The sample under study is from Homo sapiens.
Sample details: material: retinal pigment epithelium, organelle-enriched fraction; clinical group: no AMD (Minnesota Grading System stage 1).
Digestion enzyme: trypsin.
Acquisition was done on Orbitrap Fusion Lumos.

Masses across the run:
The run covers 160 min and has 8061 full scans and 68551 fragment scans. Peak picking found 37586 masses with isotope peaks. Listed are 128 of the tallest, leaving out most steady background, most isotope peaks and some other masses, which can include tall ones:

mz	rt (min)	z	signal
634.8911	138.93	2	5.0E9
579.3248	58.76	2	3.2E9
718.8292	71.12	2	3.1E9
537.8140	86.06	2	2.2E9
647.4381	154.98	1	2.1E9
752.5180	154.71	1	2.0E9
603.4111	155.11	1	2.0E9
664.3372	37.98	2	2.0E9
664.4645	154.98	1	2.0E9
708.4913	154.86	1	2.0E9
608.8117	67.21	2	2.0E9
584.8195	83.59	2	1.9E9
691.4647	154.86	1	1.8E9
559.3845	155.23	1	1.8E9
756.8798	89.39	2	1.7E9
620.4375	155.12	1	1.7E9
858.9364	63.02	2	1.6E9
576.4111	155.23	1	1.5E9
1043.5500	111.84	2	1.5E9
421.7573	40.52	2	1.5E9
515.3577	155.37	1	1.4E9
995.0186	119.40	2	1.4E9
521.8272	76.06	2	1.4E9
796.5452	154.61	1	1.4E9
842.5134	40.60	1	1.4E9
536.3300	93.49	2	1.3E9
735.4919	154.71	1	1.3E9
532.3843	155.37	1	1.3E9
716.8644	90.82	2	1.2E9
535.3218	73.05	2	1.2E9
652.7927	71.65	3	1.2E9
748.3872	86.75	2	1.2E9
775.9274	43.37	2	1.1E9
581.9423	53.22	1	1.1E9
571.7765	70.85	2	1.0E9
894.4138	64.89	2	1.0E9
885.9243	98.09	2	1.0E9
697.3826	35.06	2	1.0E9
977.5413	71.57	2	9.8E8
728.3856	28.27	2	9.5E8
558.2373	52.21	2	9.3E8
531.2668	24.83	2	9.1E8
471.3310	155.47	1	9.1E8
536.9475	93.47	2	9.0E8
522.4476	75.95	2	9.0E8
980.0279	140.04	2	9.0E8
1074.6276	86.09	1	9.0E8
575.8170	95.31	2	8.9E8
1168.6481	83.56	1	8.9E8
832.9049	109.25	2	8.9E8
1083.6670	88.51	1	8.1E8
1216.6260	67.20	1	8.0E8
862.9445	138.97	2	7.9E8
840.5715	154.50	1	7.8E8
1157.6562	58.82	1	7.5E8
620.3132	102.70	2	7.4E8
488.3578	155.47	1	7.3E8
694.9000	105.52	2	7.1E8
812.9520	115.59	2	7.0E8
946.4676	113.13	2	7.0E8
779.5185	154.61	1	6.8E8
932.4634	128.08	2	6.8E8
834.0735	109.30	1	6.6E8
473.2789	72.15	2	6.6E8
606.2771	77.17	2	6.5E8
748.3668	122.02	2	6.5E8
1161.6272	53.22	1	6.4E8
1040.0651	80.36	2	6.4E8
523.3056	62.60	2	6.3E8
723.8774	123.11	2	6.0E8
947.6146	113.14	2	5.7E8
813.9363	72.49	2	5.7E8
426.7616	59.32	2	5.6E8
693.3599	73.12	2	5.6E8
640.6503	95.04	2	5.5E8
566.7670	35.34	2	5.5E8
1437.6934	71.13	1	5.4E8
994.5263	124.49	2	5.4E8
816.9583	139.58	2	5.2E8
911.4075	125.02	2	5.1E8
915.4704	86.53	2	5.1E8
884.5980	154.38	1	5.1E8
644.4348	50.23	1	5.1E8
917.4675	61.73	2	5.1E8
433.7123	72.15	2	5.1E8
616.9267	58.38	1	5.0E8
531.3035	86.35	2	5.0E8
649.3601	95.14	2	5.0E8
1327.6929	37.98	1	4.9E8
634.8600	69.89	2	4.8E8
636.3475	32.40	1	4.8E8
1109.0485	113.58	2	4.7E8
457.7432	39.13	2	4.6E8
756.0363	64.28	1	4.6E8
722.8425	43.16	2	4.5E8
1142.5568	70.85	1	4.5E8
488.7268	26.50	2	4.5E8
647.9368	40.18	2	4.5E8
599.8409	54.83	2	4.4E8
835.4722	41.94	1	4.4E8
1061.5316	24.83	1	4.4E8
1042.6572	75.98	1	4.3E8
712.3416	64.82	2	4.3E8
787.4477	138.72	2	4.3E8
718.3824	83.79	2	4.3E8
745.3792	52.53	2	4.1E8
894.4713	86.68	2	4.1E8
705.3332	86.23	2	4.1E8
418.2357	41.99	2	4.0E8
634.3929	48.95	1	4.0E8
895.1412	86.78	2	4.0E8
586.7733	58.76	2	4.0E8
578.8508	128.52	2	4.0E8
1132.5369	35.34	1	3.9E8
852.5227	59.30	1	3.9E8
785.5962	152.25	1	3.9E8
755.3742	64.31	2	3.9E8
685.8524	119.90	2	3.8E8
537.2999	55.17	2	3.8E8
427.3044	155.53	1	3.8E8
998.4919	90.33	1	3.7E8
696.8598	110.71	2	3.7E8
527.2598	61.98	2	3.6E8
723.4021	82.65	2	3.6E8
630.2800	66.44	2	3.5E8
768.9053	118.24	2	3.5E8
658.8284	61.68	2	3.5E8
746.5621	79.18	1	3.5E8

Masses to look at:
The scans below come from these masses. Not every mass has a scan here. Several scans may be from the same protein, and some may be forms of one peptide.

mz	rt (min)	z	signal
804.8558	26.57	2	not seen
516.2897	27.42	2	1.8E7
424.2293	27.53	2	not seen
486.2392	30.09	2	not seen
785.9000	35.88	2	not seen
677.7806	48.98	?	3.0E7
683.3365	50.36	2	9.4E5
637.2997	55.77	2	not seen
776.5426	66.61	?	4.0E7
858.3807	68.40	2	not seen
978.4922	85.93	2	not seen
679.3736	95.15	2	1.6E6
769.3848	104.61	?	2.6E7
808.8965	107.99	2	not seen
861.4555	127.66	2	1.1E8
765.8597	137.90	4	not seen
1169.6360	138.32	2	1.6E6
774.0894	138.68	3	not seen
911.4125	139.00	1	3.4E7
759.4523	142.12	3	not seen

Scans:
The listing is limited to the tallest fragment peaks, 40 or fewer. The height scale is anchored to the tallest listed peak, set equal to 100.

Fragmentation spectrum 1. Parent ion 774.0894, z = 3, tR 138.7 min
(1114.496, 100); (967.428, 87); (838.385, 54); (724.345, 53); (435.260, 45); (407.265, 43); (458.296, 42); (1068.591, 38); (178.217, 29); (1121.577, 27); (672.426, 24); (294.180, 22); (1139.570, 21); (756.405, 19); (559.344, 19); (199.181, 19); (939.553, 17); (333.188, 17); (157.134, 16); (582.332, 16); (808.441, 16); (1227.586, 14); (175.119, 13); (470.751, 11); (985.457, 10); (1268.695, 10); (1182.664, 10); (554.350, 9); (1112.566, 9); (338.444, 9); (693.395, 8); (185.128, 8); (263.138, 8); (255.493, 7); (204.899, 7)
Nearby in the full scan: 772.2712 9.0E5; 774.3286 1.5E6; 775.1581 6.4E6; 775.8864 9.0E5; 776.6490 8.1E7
Peptide: AIFLHPEPFSIEN[-17.0265]GLLTPTLK
Confidence: more likely than not
Competing matches: none close
From: Long-chain-fatty-acid--CoA ligase 5 (ACSL5, Q9ULC5), if the peptide is right
Labelled peaks:
| m/z | ion |
|---|---|
| 458.296 | y4 |
| 1068.591 | y10 |
| 1121.577 | b10-H2O |
| 672.426 | y6 |
| 1139.570 | b10 |
| 559.344 | y5 |
| 939.553 | y9 |
| 157.134 | a2 |
| 582.332 | b5 |
| 808.441 | b7 |
| 1268.695 | y12 |
| 185.128 | b2 |

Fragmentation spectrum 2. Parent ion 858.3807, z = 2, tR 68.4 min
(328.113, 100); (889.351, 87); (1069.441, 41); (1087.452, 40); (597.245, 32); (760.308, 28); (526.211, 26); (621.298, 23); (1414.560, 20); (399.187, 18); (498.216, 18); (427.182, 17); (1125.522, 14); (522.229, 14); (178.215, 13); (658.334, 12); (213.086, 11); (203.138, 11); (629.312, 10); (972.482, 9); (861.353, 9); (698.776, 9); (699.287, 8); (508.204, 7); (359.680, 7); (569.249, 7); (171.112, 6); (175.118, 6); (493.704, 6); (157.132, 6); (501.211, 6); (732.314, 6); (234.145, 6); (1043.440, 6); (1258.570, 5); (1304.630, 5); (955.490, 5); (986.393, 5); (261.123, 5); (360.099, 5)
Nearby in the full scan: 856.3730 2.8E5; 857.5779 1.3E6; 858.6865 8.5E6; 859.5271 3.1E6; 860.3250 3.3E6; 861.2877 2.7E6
Peptide: C[+57.0215]VEHAYEPTPDDVAI
Confidence: almost certain
Competing matches: none close
From: Long-chain-fatty-acid--CoA ligase 5 (ACSL5, Q9ULC5)
Labelled peaks:
| m/z | ion |
|---|---|
| 328.113 | int. PDD |
| 889.351 | b7 |
| 1069.441 | b9-H2O |
| 1087.452 | b9 |
| 597.245 | b5 |
| 760.308 | b6 |
| 526.211 | b4 |
| 1414.560 | b12 |
| 498.216 | a4 |
| 427.182 | int. PDDV |
| 213.086 | int. PD |
| 203.138 | y2 |
| 629.312 | y6 |
| 861.353 | a7 |
| 698.776 | b12-H2O++ |
| 508.204 | b4-H2O |
| 569.249 | a5 |
| 171.112 | int. VA |
| 493.704 | b8++ |
| 501.211 | int. EHAY |
| 732.314 | a6 |
| 986.393 | b8 |

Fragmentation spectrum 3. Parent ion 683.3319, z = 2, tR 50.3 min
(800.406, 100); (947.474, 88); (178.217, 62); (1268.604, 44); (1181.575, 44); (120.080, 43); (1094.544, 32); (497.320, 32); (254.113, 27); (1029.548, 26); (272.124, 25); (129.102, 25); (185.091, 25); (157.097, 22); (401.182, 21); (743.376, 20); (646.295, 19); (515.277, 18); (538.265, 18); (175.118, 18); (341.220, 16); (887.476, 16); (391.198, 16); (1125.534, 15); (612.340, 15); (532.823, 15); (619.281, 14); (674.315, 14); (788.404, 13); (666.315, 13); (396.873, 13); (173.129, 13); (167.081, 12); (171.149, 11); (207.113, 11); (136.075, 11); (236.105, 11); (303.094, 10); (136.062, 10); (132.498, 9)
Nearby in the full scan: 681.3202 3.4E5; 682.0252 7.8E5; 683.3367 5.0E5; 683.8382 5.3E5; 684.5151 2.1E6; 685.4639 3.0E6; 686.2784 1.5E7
Peptide: PSSFFGMDRPPK
Confidence: almost certain
Competing matches: none close
From: GDP-fucose protein O-fucosyltransferase 1 (POFUT1, Q9H488)
Labelled peaks:
| m/z | ion |
|---|---|
| 800.406 | y7 |
| 947.474 | y8 |
| 1268.604 | y11 |
| 1181.575 | y10 |
| 120.080 | imm(F) |
| 1094.544 | y9 |
| 497.320 | y4 |
| 254.113 | b3-H2O |
| 272.124 | b3 |
| 129.102 | y1-H2O |
| 185.091 | b2 |
| 157.097 | a2 |
| 401.182 | b4-H2O |
| 743.376 | y6 |
| 341.220 | y3 |
| 612.340 | y5 |
| 167.081 | b2-H2O |

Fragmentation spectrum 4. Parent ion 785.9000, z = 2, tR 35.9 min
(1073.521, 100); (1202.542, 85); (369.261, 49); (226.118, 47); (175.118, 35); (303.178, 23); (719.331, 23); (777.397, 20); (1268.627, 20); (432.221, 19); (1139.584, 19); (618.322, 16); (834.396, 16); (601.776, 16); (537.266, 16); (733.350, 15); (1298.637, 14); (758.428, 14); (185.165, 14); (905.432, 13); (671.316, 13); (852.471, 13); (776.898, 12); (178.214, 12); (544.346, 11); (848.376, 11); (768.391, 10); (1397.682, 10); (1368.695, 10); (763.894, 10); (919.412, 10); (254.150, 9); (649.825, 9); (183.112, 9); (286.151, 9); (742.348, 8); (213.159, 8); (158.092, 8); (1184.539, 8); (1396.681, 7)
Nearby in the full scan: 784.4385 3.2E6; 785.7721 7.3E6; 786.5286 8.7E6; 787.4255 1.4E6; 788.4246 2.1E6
Peptide: IVRPWAEGTEEGAR
Confidence: almost certain
Competing matches: none close
From: Protein OS-9 (OS9, Q13438)
Labelled peaks:
| m/z | ion |
|---|---|
| 1202.542 | y11 |
| 369.261 | b3 |
| 175.118 | y1 |
| 303.178 | y3 |
| 719.331 | y7 |
| 777.397 | prec-NH3++ |
| 1268.627 | b11 |
| 432.221 | y4 |
| 1139.584 | b10 |
| 601.776 | y11++ |
| 185.165 | a2 |
| 671.316 | y12-NH3++ |
| 852.471 | b7 |
| 776.898 | prec-H2O++ |
| 848.376 | y8 |
| 1397.682 | b13 iso1 |
| 1368.695 | a13 |
| 919.412 | y9 |
| 286.151 | y3-NH3 |
| 213.159 | b2 |
| 158.092 | y1-NH3 |
| 1184.539 | y11-H2O |
| 1396.681 | b13 |

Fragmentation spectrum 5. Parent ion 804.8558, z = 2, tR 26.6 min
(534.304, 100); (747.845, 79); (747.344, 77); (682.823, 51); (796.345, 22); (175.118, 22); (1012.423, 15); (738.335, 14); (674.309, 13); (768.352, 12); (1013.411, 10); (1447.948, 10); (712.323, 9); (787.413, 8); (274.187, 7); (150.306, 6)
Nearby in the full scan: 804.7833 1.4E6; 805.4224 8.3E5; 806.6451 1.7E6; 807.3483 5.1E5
Peptide: DEPVRDENGYC[+57.0215]VR
Confidence: almost certain
Competing matches: none close
From: Long-chain fatty acid transport protein 2 (SLC27A2, O14975)
Labelled peaks:
| m/z | ion |
|---|---|
| 747.845 | y12++ iso1 |
| 747.344 | y12++ |
| 682.823 | y11++ |
| 796.345 | prec-NH3++ |
| 175.118 | y1 |
| 1012.423 | b9 |
| 738.335 | y12-H2O++ |
| 674.309 | y11-NH3++ |
| 768.352 | y6 |
| 712.323 | b6 |
| 274.187 | y2 |

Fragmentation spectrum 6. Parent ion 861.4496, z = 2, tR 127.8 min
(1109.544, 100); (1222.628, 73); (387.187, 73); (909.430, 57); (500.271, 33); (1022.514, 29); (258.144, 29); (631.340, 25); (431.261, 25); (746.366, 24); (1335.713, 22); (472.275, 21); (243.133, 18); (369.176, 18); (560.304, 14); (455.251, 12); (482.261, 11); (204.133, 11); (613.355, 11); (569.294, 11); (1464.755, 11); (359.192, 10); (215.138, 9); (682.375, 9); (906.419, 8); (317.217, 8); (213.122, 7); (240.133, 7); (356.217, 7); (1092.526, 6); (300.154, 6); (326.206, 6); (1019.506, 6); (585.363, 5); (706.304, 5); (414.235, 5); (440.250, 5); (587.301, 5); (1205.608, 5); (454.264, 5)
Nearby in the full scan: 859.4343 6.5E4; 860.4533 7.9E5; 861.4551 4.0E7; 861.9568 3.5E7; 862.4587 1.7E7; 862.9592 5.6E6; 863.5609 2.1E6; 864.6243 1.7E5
Peptide: SGIEILSLYDAENLGK
Confidence: almost certain
Competing matches: none close
From: Long-chain-fatty-acid--CoA ligase 5 (ACSL5, Q9ULC5)
Labelled peaks:
| m/z | ion |
|---|---|
| 1109.544 | y10 |
| 1222.628 | y11 |
| 387.187 | b4 |
| 909.430 | y8 |
| 500.271 | b5 |
| 1022.514 | y9 |
| 258.144 | b3 |
| 631.340 | y6 |
| 431.261 | y4 |
| 746.366 | y7 |
| 1335.713 | y12 |
| 472.275 | a5 |
| 243.133 | int. IE |
| 369.176 | b4-H2O |
| 560.304 | y5 |
| 482.261 | b5-H2O |
| 204.133 | y2 |
| 613.355 | b6 |
| 1464.755 | y13 |
| 359.192 | a4 |
| 215.138 | int. IE-CO |
| 682.375 | b7-H2O |
| 317.217 | y3 |
| 240.133 | b3-H2O |
| 356.217 | int. IEI |
| 1092.526 | y10-NH3 |
| 300.154 | int. GIE |
| 585.363 | a6 |
| 414.235 | y4-NH3 |
| 1205.608 | y11-NH3 |

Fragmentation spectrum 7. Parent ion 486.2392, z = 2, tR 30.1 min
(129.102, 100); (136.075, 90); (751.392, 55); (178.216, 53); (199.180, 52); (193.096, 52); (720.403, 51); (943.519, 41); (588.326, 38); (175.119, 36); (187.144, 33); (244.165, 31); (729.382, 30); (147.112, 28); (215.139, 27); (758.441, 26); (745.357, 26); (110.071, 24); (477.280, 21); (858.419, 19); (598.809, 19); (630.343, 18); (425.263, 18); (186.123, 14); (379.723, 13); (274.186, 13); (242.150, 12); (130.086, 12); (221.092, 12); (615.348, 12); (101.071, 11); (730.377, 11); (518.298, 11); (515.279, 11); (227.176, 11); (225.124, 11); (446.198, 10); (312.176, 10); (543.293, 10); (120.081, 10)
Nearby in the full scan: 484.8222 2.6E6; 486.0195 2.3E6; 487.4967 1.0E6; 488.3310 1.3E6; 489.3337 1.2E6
Peptide: GYYYLHR
Confidence: almost certain
Competing matches: none close
From: Cathepsin F (CTSF, Q9UBX1)
Labelled peaks:
| m/z | ion |
|---|---|
| 136.075 | imm(Y) |
| 751.392 | y5 |
| 193.096 | a2 |
| 588.326 | y4 |
| 175.119 | y1 |
| 110.071 | imm(H) |
| 425.263 | y3 |
| 221.092 | b2 |
| 312.176 | y2 |

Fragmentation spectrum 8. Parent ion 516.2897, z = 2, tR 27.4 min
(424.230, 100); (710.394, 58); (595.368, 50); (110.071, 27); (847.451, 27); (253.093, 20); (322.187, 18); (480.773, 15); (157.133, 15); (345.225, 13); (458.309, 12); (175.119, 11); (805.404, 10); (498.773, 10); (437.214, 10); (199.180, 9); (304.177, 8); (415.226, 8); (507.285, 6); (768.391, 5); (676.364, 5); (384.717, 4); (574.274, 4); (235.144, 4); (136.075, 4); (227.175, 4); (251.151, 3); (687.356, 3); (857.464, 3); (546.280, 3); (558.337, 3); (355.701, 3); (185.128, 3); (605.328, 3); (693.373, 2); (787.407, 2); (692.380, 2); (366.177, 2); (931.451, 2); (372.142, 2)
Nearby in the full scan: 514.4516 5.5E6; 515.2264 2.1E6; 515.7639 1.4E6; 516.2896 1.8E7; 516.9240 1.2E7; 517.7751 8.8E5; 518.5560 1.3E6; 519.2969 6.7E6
Peptide: ALHDHLGLR
Confidence: almost certain
Competing matches: none close
From: Long-chain fatty acid transport protein 2 (SLC27A2, O14975)
Labelled peaks:
| m/z | ion |
|---|---|
| 424.230 | y7++ |
| 710.394 | y6 |
| 595.368 | y5 |
| 110.071 | imm(H) |
| 847.451 | y7 |
| 253.093 | int. HD |
| 322.187 | b3 |
| 480.773 | y8++ |
| 157.133 | a2 |
| 345.225 | y3 |
| 458.309 | y4 |
| 175.119 | y1 |
| 437.214 | b4 |
| 304.177 | b3-H2O |
| 415.226 | y7-H2O++ |
| 507.285 | prec-H2O++ |
| 574.274 | b5 |
| 251.151 | int. LH |
| 687.356 | b6 |
| 857.464 | b8 |
| 546.280 | a5 |
| 355.701 | y6++ |
| 185.128 | b2 |
| 693.373 | y6-NH3 |
| 692.380 | y6-H2O |
| 366.177 | int. LHD |

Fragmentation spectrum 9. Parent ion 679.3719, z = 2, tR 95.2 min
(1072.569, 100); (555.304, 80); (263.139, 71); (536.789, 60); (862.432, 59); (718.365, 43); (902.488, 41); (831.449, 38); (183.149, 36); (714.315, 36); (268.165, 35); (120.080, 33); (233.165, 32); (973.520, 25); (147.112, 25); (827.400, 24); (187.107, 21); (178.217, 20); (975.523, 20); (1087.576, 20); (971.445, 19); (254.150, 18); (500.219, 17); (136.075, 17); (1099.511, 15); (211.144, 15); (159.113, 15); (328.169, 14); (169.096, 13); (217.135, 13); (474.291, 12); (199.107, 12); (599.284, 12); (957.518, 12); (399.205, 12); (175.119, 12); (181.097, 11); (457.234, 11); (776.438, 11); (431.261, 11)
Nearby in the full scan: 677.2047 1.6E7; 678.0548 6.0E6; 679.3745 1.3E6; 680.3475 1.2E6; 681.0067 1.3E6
Peptide: VSVPLC[+57.0215]EVDLVK
Confidence: almost certain
Competing matches: none close
From: Synaptotagmin-17 (SYT17, Q9BSW7)
Labelled peaks:
| m/z | ion |
|---|---|
| 1072.569 | y9 |
| 536.789 | y9++ |
| 862.432 | y7 |
| 714.315 | int. PLC[+57.0215]EVD |
| 268.165 | b3-H2O |
| 147.112 | y1 |
| 187.107 | b2 |
| 975.523 | y8 |
| 500.219 | int. PLC[+57.0215]E |
| 159.113 | a2 |
| 169.096 | b2-H2O |
| 474.291 | y4 |
| 599.284 | int. PLC[+57.0215]EV |
Likely interfering peptide: ASLNAALYPPWR, 2+, precursor 679.86. Ions: y1 175.119, y4 555.304, y5 718.365, y6 831.449, y7 902.488, y8 973.520

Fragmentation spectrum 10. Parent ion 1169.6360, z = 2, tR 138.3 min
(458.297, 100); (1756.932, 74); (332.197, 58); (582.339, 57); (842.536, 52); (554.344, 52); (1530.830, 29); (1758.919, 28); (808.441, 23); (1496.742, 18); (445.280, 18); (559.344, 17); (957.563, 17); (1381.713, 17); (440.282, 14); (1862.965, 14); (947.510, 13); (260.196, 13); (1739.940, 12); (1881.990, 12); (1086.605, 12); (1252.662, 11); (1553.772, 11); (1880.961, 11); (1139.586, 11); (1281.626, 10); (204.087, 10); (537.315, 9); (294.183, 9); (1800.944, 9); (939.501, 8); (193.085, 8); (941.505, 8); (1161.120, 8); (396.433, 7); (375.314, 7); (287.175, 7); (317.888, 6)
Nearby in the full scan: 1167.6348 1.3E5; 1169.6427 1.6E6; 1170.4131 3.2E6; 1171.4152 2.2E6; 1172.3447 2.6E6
Peptide: AIFLHPEPFSIEN[+0.9840]GLLTPTLK
Confidence: almost certain
Competing matches: none close
From: Long-chain-fatty-acid--CoA ligase 5 (ACSL5, Q9ULC5)
Labelled peaks:
| m/z | ion |
|---|---|
| 458.297 | y4 |
| 1756.932 | y16 |
| 332.197 | b3 |
| 582.339 | b5 |
| 842.536 | y8 |
| 554.344 | a5 |
| 1530.830 | y14 |
| 808.441 | b7 |
| 1496.742 | b13 |
| 445.280 | b4 |
| 559.344 | y5 |
| 957.563 | y9 |
| 1381.713 | b12 |
| 440.282 | y4-H2O |
| 1862.965 | b17-H2O |
| 947.510 | y17++ |
| 260.196 | y2 |
| 1086.605 | y10 |
| 1252.662 | b11 |
| 1553.772 | b14 |
| 1880.961 | b17 |
| 1139.586 | b10 |
| 1161.120 | prec-NH3++ |

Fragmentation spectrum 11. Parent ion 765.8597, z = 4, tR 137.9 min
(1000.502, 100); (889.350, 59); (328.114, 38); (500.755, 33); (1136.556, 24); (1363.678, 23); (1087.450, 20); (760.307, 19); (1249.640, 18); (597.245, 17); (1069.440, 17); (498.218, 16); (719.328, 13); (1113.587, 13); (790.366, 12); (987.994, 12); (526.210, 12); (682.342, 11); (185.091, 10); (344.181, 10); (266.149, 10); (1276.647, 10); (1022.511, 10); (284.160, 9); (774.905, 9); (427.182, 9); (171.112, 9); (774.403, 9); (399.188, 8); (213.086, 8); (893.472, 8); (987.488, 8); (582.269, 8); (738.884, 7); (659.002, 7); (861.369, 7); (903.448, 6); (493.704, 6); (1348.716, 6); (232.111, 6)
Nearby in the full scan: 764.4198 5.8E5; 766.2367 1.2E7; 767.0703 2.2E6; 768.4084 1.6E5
Relative to scan 2, this peptide measures about 1344.66 Da heavier. The peaks in common include scan 2's b4, b5, b6, b7, b8++ and b9.
Peptide: C[+57.0215]VEHAYEPTPDDVAISYLPLAHMFER
Confidence: almost certain
Competing matches: none close
From: Long-chain-fatty-acid--CoA ligase 5 (ACSL5, Q9ULC5)
Labelled peaks:
| m/z | ion |
|---|---|
| 1000.502 | y8 |
| 889.350 | b7 |
| 328.114 | int. PDD |
| 500.755 | y8++ |
| 1363.678 | y11 |
| 1087.450 | b9 |
| 760.307 | b6 |
| 597.245 | b5 |
| 1069.440 | b9-H2O |
| 498.218 | int. PDDVA |
| 719.328 | y5 |
| 1113.587 | y9 |
| 790.366 | y6 |
| 987.994 | y17++ iso1 |
| 526.210 | b4 |
| 682.342 | y11++ |
| 185.091 | int. PD-CO |
| 1276.647 | y10 |
| 774.905 | y13++ iso1 |
| 427.182 | int. PDDV |
| 171.112 | int. VA |
| 774.403 | y13++ |
| 213.086 | int. PD |
| 987.488 | y17++ |
| 582.269 | y4 |
| 738.884 | y12++ |
| 903.448 | y7 |
| 493.704 | b8++ |
| 232.111 | a2 |

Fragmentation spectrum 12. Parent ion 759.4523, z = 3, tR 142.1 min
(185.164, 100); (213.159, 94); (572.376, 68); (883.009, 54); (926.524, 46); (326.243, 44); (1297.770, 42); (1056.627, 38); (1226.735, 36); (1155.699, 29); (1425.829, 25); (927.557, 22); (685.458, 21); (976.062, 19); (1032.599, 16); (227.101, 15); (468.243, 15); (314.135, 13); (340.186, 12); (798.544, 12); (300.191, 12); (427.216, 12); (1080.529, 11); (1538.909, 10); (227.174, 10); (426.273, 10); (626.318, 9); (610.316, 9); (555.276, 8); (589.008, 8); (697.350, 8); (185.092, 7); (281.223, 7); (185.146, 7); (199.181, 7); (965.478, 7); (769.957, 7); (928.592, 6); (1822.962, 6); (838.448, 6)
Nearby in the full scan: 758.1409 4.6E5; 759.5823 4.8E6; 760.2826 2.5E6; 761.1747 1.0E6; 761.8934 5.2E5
Peptide: VLLVSPELQAAVEEILPSLKK
Confidence: almost certain
Competing matches: none close
From: Long-chain fatty acid transport protein 2 (SLC27A2, O14975)
Labelled peaks:
| m/z | ion |
|---|---|
| 185.164 | a2 |
| 213.159 | b2 |
| 572.376 | y5 |
| 883.009 | y16++ |
| 926.524 | y17++ |
| 326.243 | b3 |
| 1297.770 | y12 |
| 1056.627 | y9 |
| 1226.735 | y11 |
| 1155.699 | y10 |
| 1425.829 | y13 |
| 685.458 | y6 |
| 976.062 | y18++ |
| 1032.599 | y19++ |
| 227.101 | int. PE |
| 468.243 | int. PELQ |
| 314.135 | int. SPE |
| 340.186 | int. PEL |
| 798.544 | y7 |
| 300.191 | int. LVS |
| 427.216 | int. SPEL |
| 1538.909 | y14 |
| 227.174 | int. LL |
| 426.273 | int. PSLK |
| 610.316 | int. PELQAA |
| 185.092 | int. SP |
| 199.181 | int. LL-CO |
| 769.957 | y14++ |

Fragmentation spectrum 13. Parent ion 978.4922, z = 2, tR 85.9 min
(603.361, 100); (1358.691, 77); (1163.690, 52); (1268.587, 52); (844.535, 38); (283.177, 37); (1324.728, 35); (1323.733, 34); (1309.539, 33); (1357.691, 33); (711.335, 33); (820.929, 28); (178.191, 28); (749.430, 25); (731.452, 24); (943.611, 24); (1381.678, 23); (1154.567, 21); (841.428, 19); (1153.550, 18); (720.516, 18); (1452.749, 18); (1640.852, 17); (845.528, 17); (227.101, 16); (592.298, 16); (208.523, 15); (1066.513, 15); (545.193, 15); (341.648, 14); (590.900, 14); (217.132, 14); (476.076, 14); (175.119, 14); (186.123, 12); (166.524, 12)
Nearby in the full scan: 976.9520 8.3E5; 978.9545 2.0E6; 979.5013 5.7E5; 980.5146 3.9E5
Peptide: FQDNGAC[+57.0215]GYVLKPAFLR
Confidence: highly likely
Competing matches: none close
From: 1-phosphatidylinositol 4,5-bisphosphate phosphodiesterase delta-1 (PLCD1, P51178)
Labelled peaks:
| m/z | ion |
|---|---|
| 603.361 | y5 |
| 1163.690 | y10 |
| 844.535 | y7 |
| 1324.728 | y11 iso1 |
| 1323.733 | y11 |
| 731.452 | y6 |
| 943.611 | y8 |
| 545.193 | b5-NH3 |
| 175.119 | y1 |

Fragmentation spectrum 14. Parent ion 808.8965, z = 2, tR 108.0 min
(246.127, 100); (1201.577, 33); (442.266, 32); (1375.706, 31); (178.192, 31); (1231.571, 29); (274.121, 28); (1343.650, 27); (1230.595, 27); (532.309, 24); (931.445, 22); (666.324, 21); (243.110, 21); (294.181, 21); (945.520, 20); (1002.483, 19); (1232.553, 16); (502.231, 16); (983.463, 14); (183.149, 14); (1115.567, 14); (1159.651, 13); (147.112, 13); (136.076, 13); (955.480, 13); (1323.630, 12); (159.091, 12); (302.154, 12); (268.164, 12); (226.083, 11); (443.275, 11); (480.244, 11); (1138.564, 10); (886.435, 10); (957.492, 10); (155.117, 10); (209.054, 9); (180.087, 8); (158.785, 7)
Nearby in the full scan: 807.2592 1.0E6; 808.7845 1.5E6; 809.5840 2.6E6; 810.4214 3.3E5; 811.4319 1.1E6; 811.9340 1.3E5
Peptide: C[+57.0215]ILDLAHQWGEFK
Confidence: almost certain
Competing matches: none close
From: Branched-chain-amino-acid aminotransferase, cytosolic (BCAT1, P54687)
Labelled peaks:
| m/z | ion |
|---|---|
| 246.127 | a2 |
| 274.121 | b2 |
| 1343.650 | y11 |
| 1230.595 | y10 |
| 931.445 | y7 |
| 666.324 | y5 |
| 294.181 | y2 |
| 1002.483 | y8 |
| 502.231 | b4 |
| 1115.567 | y9 |
| 147.112 | y1 |
| 1323.630 | b11 |
| 159.091 | imm(W) |
| 480.244 | y4 |

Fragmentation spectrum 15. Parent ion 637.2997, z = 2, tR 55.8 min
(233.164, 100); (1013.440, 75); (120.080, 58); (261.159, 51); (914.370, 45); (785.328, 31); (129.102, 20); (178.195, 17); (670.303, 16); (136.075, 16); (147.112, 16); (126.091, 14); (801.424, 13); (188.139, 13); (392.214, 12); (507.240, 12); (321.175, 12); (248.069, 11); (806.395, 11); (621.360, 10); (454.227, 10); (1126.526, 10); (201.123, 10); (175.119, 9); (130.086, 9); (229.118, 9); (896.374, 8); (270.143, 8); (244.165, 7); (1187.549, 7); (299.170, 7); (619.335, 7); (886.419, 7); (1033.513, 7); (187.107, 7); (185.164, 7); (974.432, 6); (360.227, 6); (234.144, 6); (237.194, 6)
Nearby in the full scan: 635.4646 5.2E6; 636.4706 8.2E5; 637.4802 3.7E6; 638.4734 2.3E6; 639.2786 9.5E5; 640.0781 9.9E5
Peptide: FLVEDYDASSK
Confidence: almost certain
Competing matches: none close
From: 1-phosphatidylinositol 4,5-bisphosphate phosphodiesterase delta-1 (PLCD1, P51178)
Labelled peaks:
| m/z | ion |
|---|---|
| 233.164 | a2 |
| 1013.440 | y9 |
| 120.080 | imm(F) |
| 261.159 | b2 |
| 914.370 | y8 |
| 785.328 | y7 |
| 129.102 | y1-H2O |
| 670.303 | y6 |
| 136.075 | imm(Y) |
| 147.112 | y1 |
| 392.214 | y4 |
| 507.240 | y5 |
| 321.175 | y3 |
| 1126.526 | y10 |
| 201.123 | int. VE-CO |
| 130.086 | y1-NH3 |
| 229.118 | int. VE |
| 360.227 | b3 |
| 234.144 | y2 |

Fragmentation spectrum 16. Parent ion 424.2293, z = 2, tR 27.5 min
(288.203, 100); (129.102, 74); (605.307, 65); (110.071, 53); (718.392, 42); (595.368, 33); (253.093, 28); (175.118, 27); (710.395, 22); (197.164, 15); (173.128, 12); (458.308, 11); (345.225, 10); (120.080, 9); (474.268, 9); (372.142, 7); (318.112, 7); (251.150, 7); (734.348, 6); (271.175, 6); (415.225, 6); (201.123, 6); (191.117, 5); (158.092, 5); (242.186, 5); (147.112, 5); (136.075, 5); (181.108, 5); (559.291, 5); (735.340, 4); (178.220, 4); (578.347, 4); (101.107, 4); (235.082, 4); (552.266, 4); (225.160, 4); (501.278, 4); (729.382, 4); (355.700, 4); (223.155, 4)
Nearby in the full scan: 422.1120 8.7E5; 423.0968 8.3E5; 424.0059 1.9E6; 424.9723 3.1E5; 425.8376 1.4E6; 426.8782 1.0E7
Compared with scan 8, the neutral mass is about 184.12 Da lighter. The peaks in common include that scan's y1, y3, y4, y5, y6 and y6++. Moved by the same mass: scan 8's b4 to 253.093 (b2 here).
Peptide: HDHLGLR
Confidence: almost certain
Competing matches: none close
From: Long-chain fatty acid transport protein 2 (SLC27A2, O14975)
Labelled peaks:
| m/z | ion |
|---|---|
| 288.203 | y2 |
| 110.071 | imm(H) |
| 595.368 | y5 |
| 253.093 | b2 |
| 175.118 | y1 |
| 710.395 | y6 |
| 458.308 | y4 |
| 345.225 | y3 |
| 372.142 | b3-H2O |
| 251.150 | int. HL |
| 271.175 | y2-NH3 |
| 415.225 | prec-H2O++ |
| 158.092 | y1-NH3 |
| 578.347 | y5-NH3 |
| 235.082 | b2-H2O |
| 355.700 | y6++ |
| 223.155 | int. HL-CO |

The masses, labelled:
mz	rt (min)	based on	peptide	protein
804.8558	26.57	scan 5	DEPVRDENGYC[+57.0215]VR	SLC27A2
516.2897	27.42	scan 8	ALHDHLGLR	SLC27A2
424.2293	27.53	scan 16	HDHLGLR	SLC27A2
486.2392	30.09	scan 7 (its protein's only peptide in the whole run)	GYYYLHR	CTSF (rests on one peptide)
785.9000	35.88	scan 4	IVRPWAEGTEEGAR	OS9
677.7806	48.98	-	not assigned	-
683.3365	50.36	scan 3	PSSFFGMDRPPK	POFUT1
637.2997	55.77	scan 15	FLVEDYDASSK	PLCD1
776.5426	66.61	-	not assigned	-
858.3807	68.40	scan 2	C[+57.0215]VEHAYEPTPDDVAI	ACSL5
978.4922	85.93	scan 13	FQDNGAC[+57.0215]GYVLKPAFLR	PLCD1
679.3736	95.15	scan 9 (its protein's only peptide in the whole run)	VSVPLC[+57.0215]EVDLVK	SYT17 (rests on one peptide)
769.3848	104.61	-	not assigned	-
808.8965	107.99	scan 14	C[+57.0215]ILDLAHQWGEFK	BCAT1
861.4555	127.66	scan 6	SGIEILSLYDAENLGK	ACSL5
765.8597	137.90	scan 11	C[+57.0215]VEHAYEPTPDDVAISYLPLAHMFER	ACSL5
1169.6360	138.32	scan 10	AIFLHPEPFSIEN[+0.9840]GLLTPTLK	ACSL5
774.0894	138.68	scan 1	AIFLHPEPFSIEN[-17.0265]GLLTPTLK (uncertain)	ACSL5, if the peptide is right
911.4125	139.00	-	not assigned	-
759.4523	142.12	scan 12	VLLVSPELQAAVEEILPSLKK	SLC27A2

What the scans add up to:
- Scans 2, 6, 10 and 11: 4 peptides of Long-chain-fatty-acid--CoA ligase 5 (ACSL5, Q9ULC5). These scans cover residues 226-241, 288-313 and 640-660 of its 683 residues. Scan 1 may belong here too.
- Scans 5, 8, 12 and 16: 4 peptides of Long-chain fatty acid transport protein 2 (SLC27A2, O14975). These scans cover residues 94-102, 154-174 and 404-416 of its 620 residues.
- Scans 13 and 15: 2 peptides of 1-phosphatidylinositol 4,5-bisphosphate phosphodiesterase delta-1 (PLCD1, P51178). These scans cover residues 593-609 and 702-712 of its 756 residues.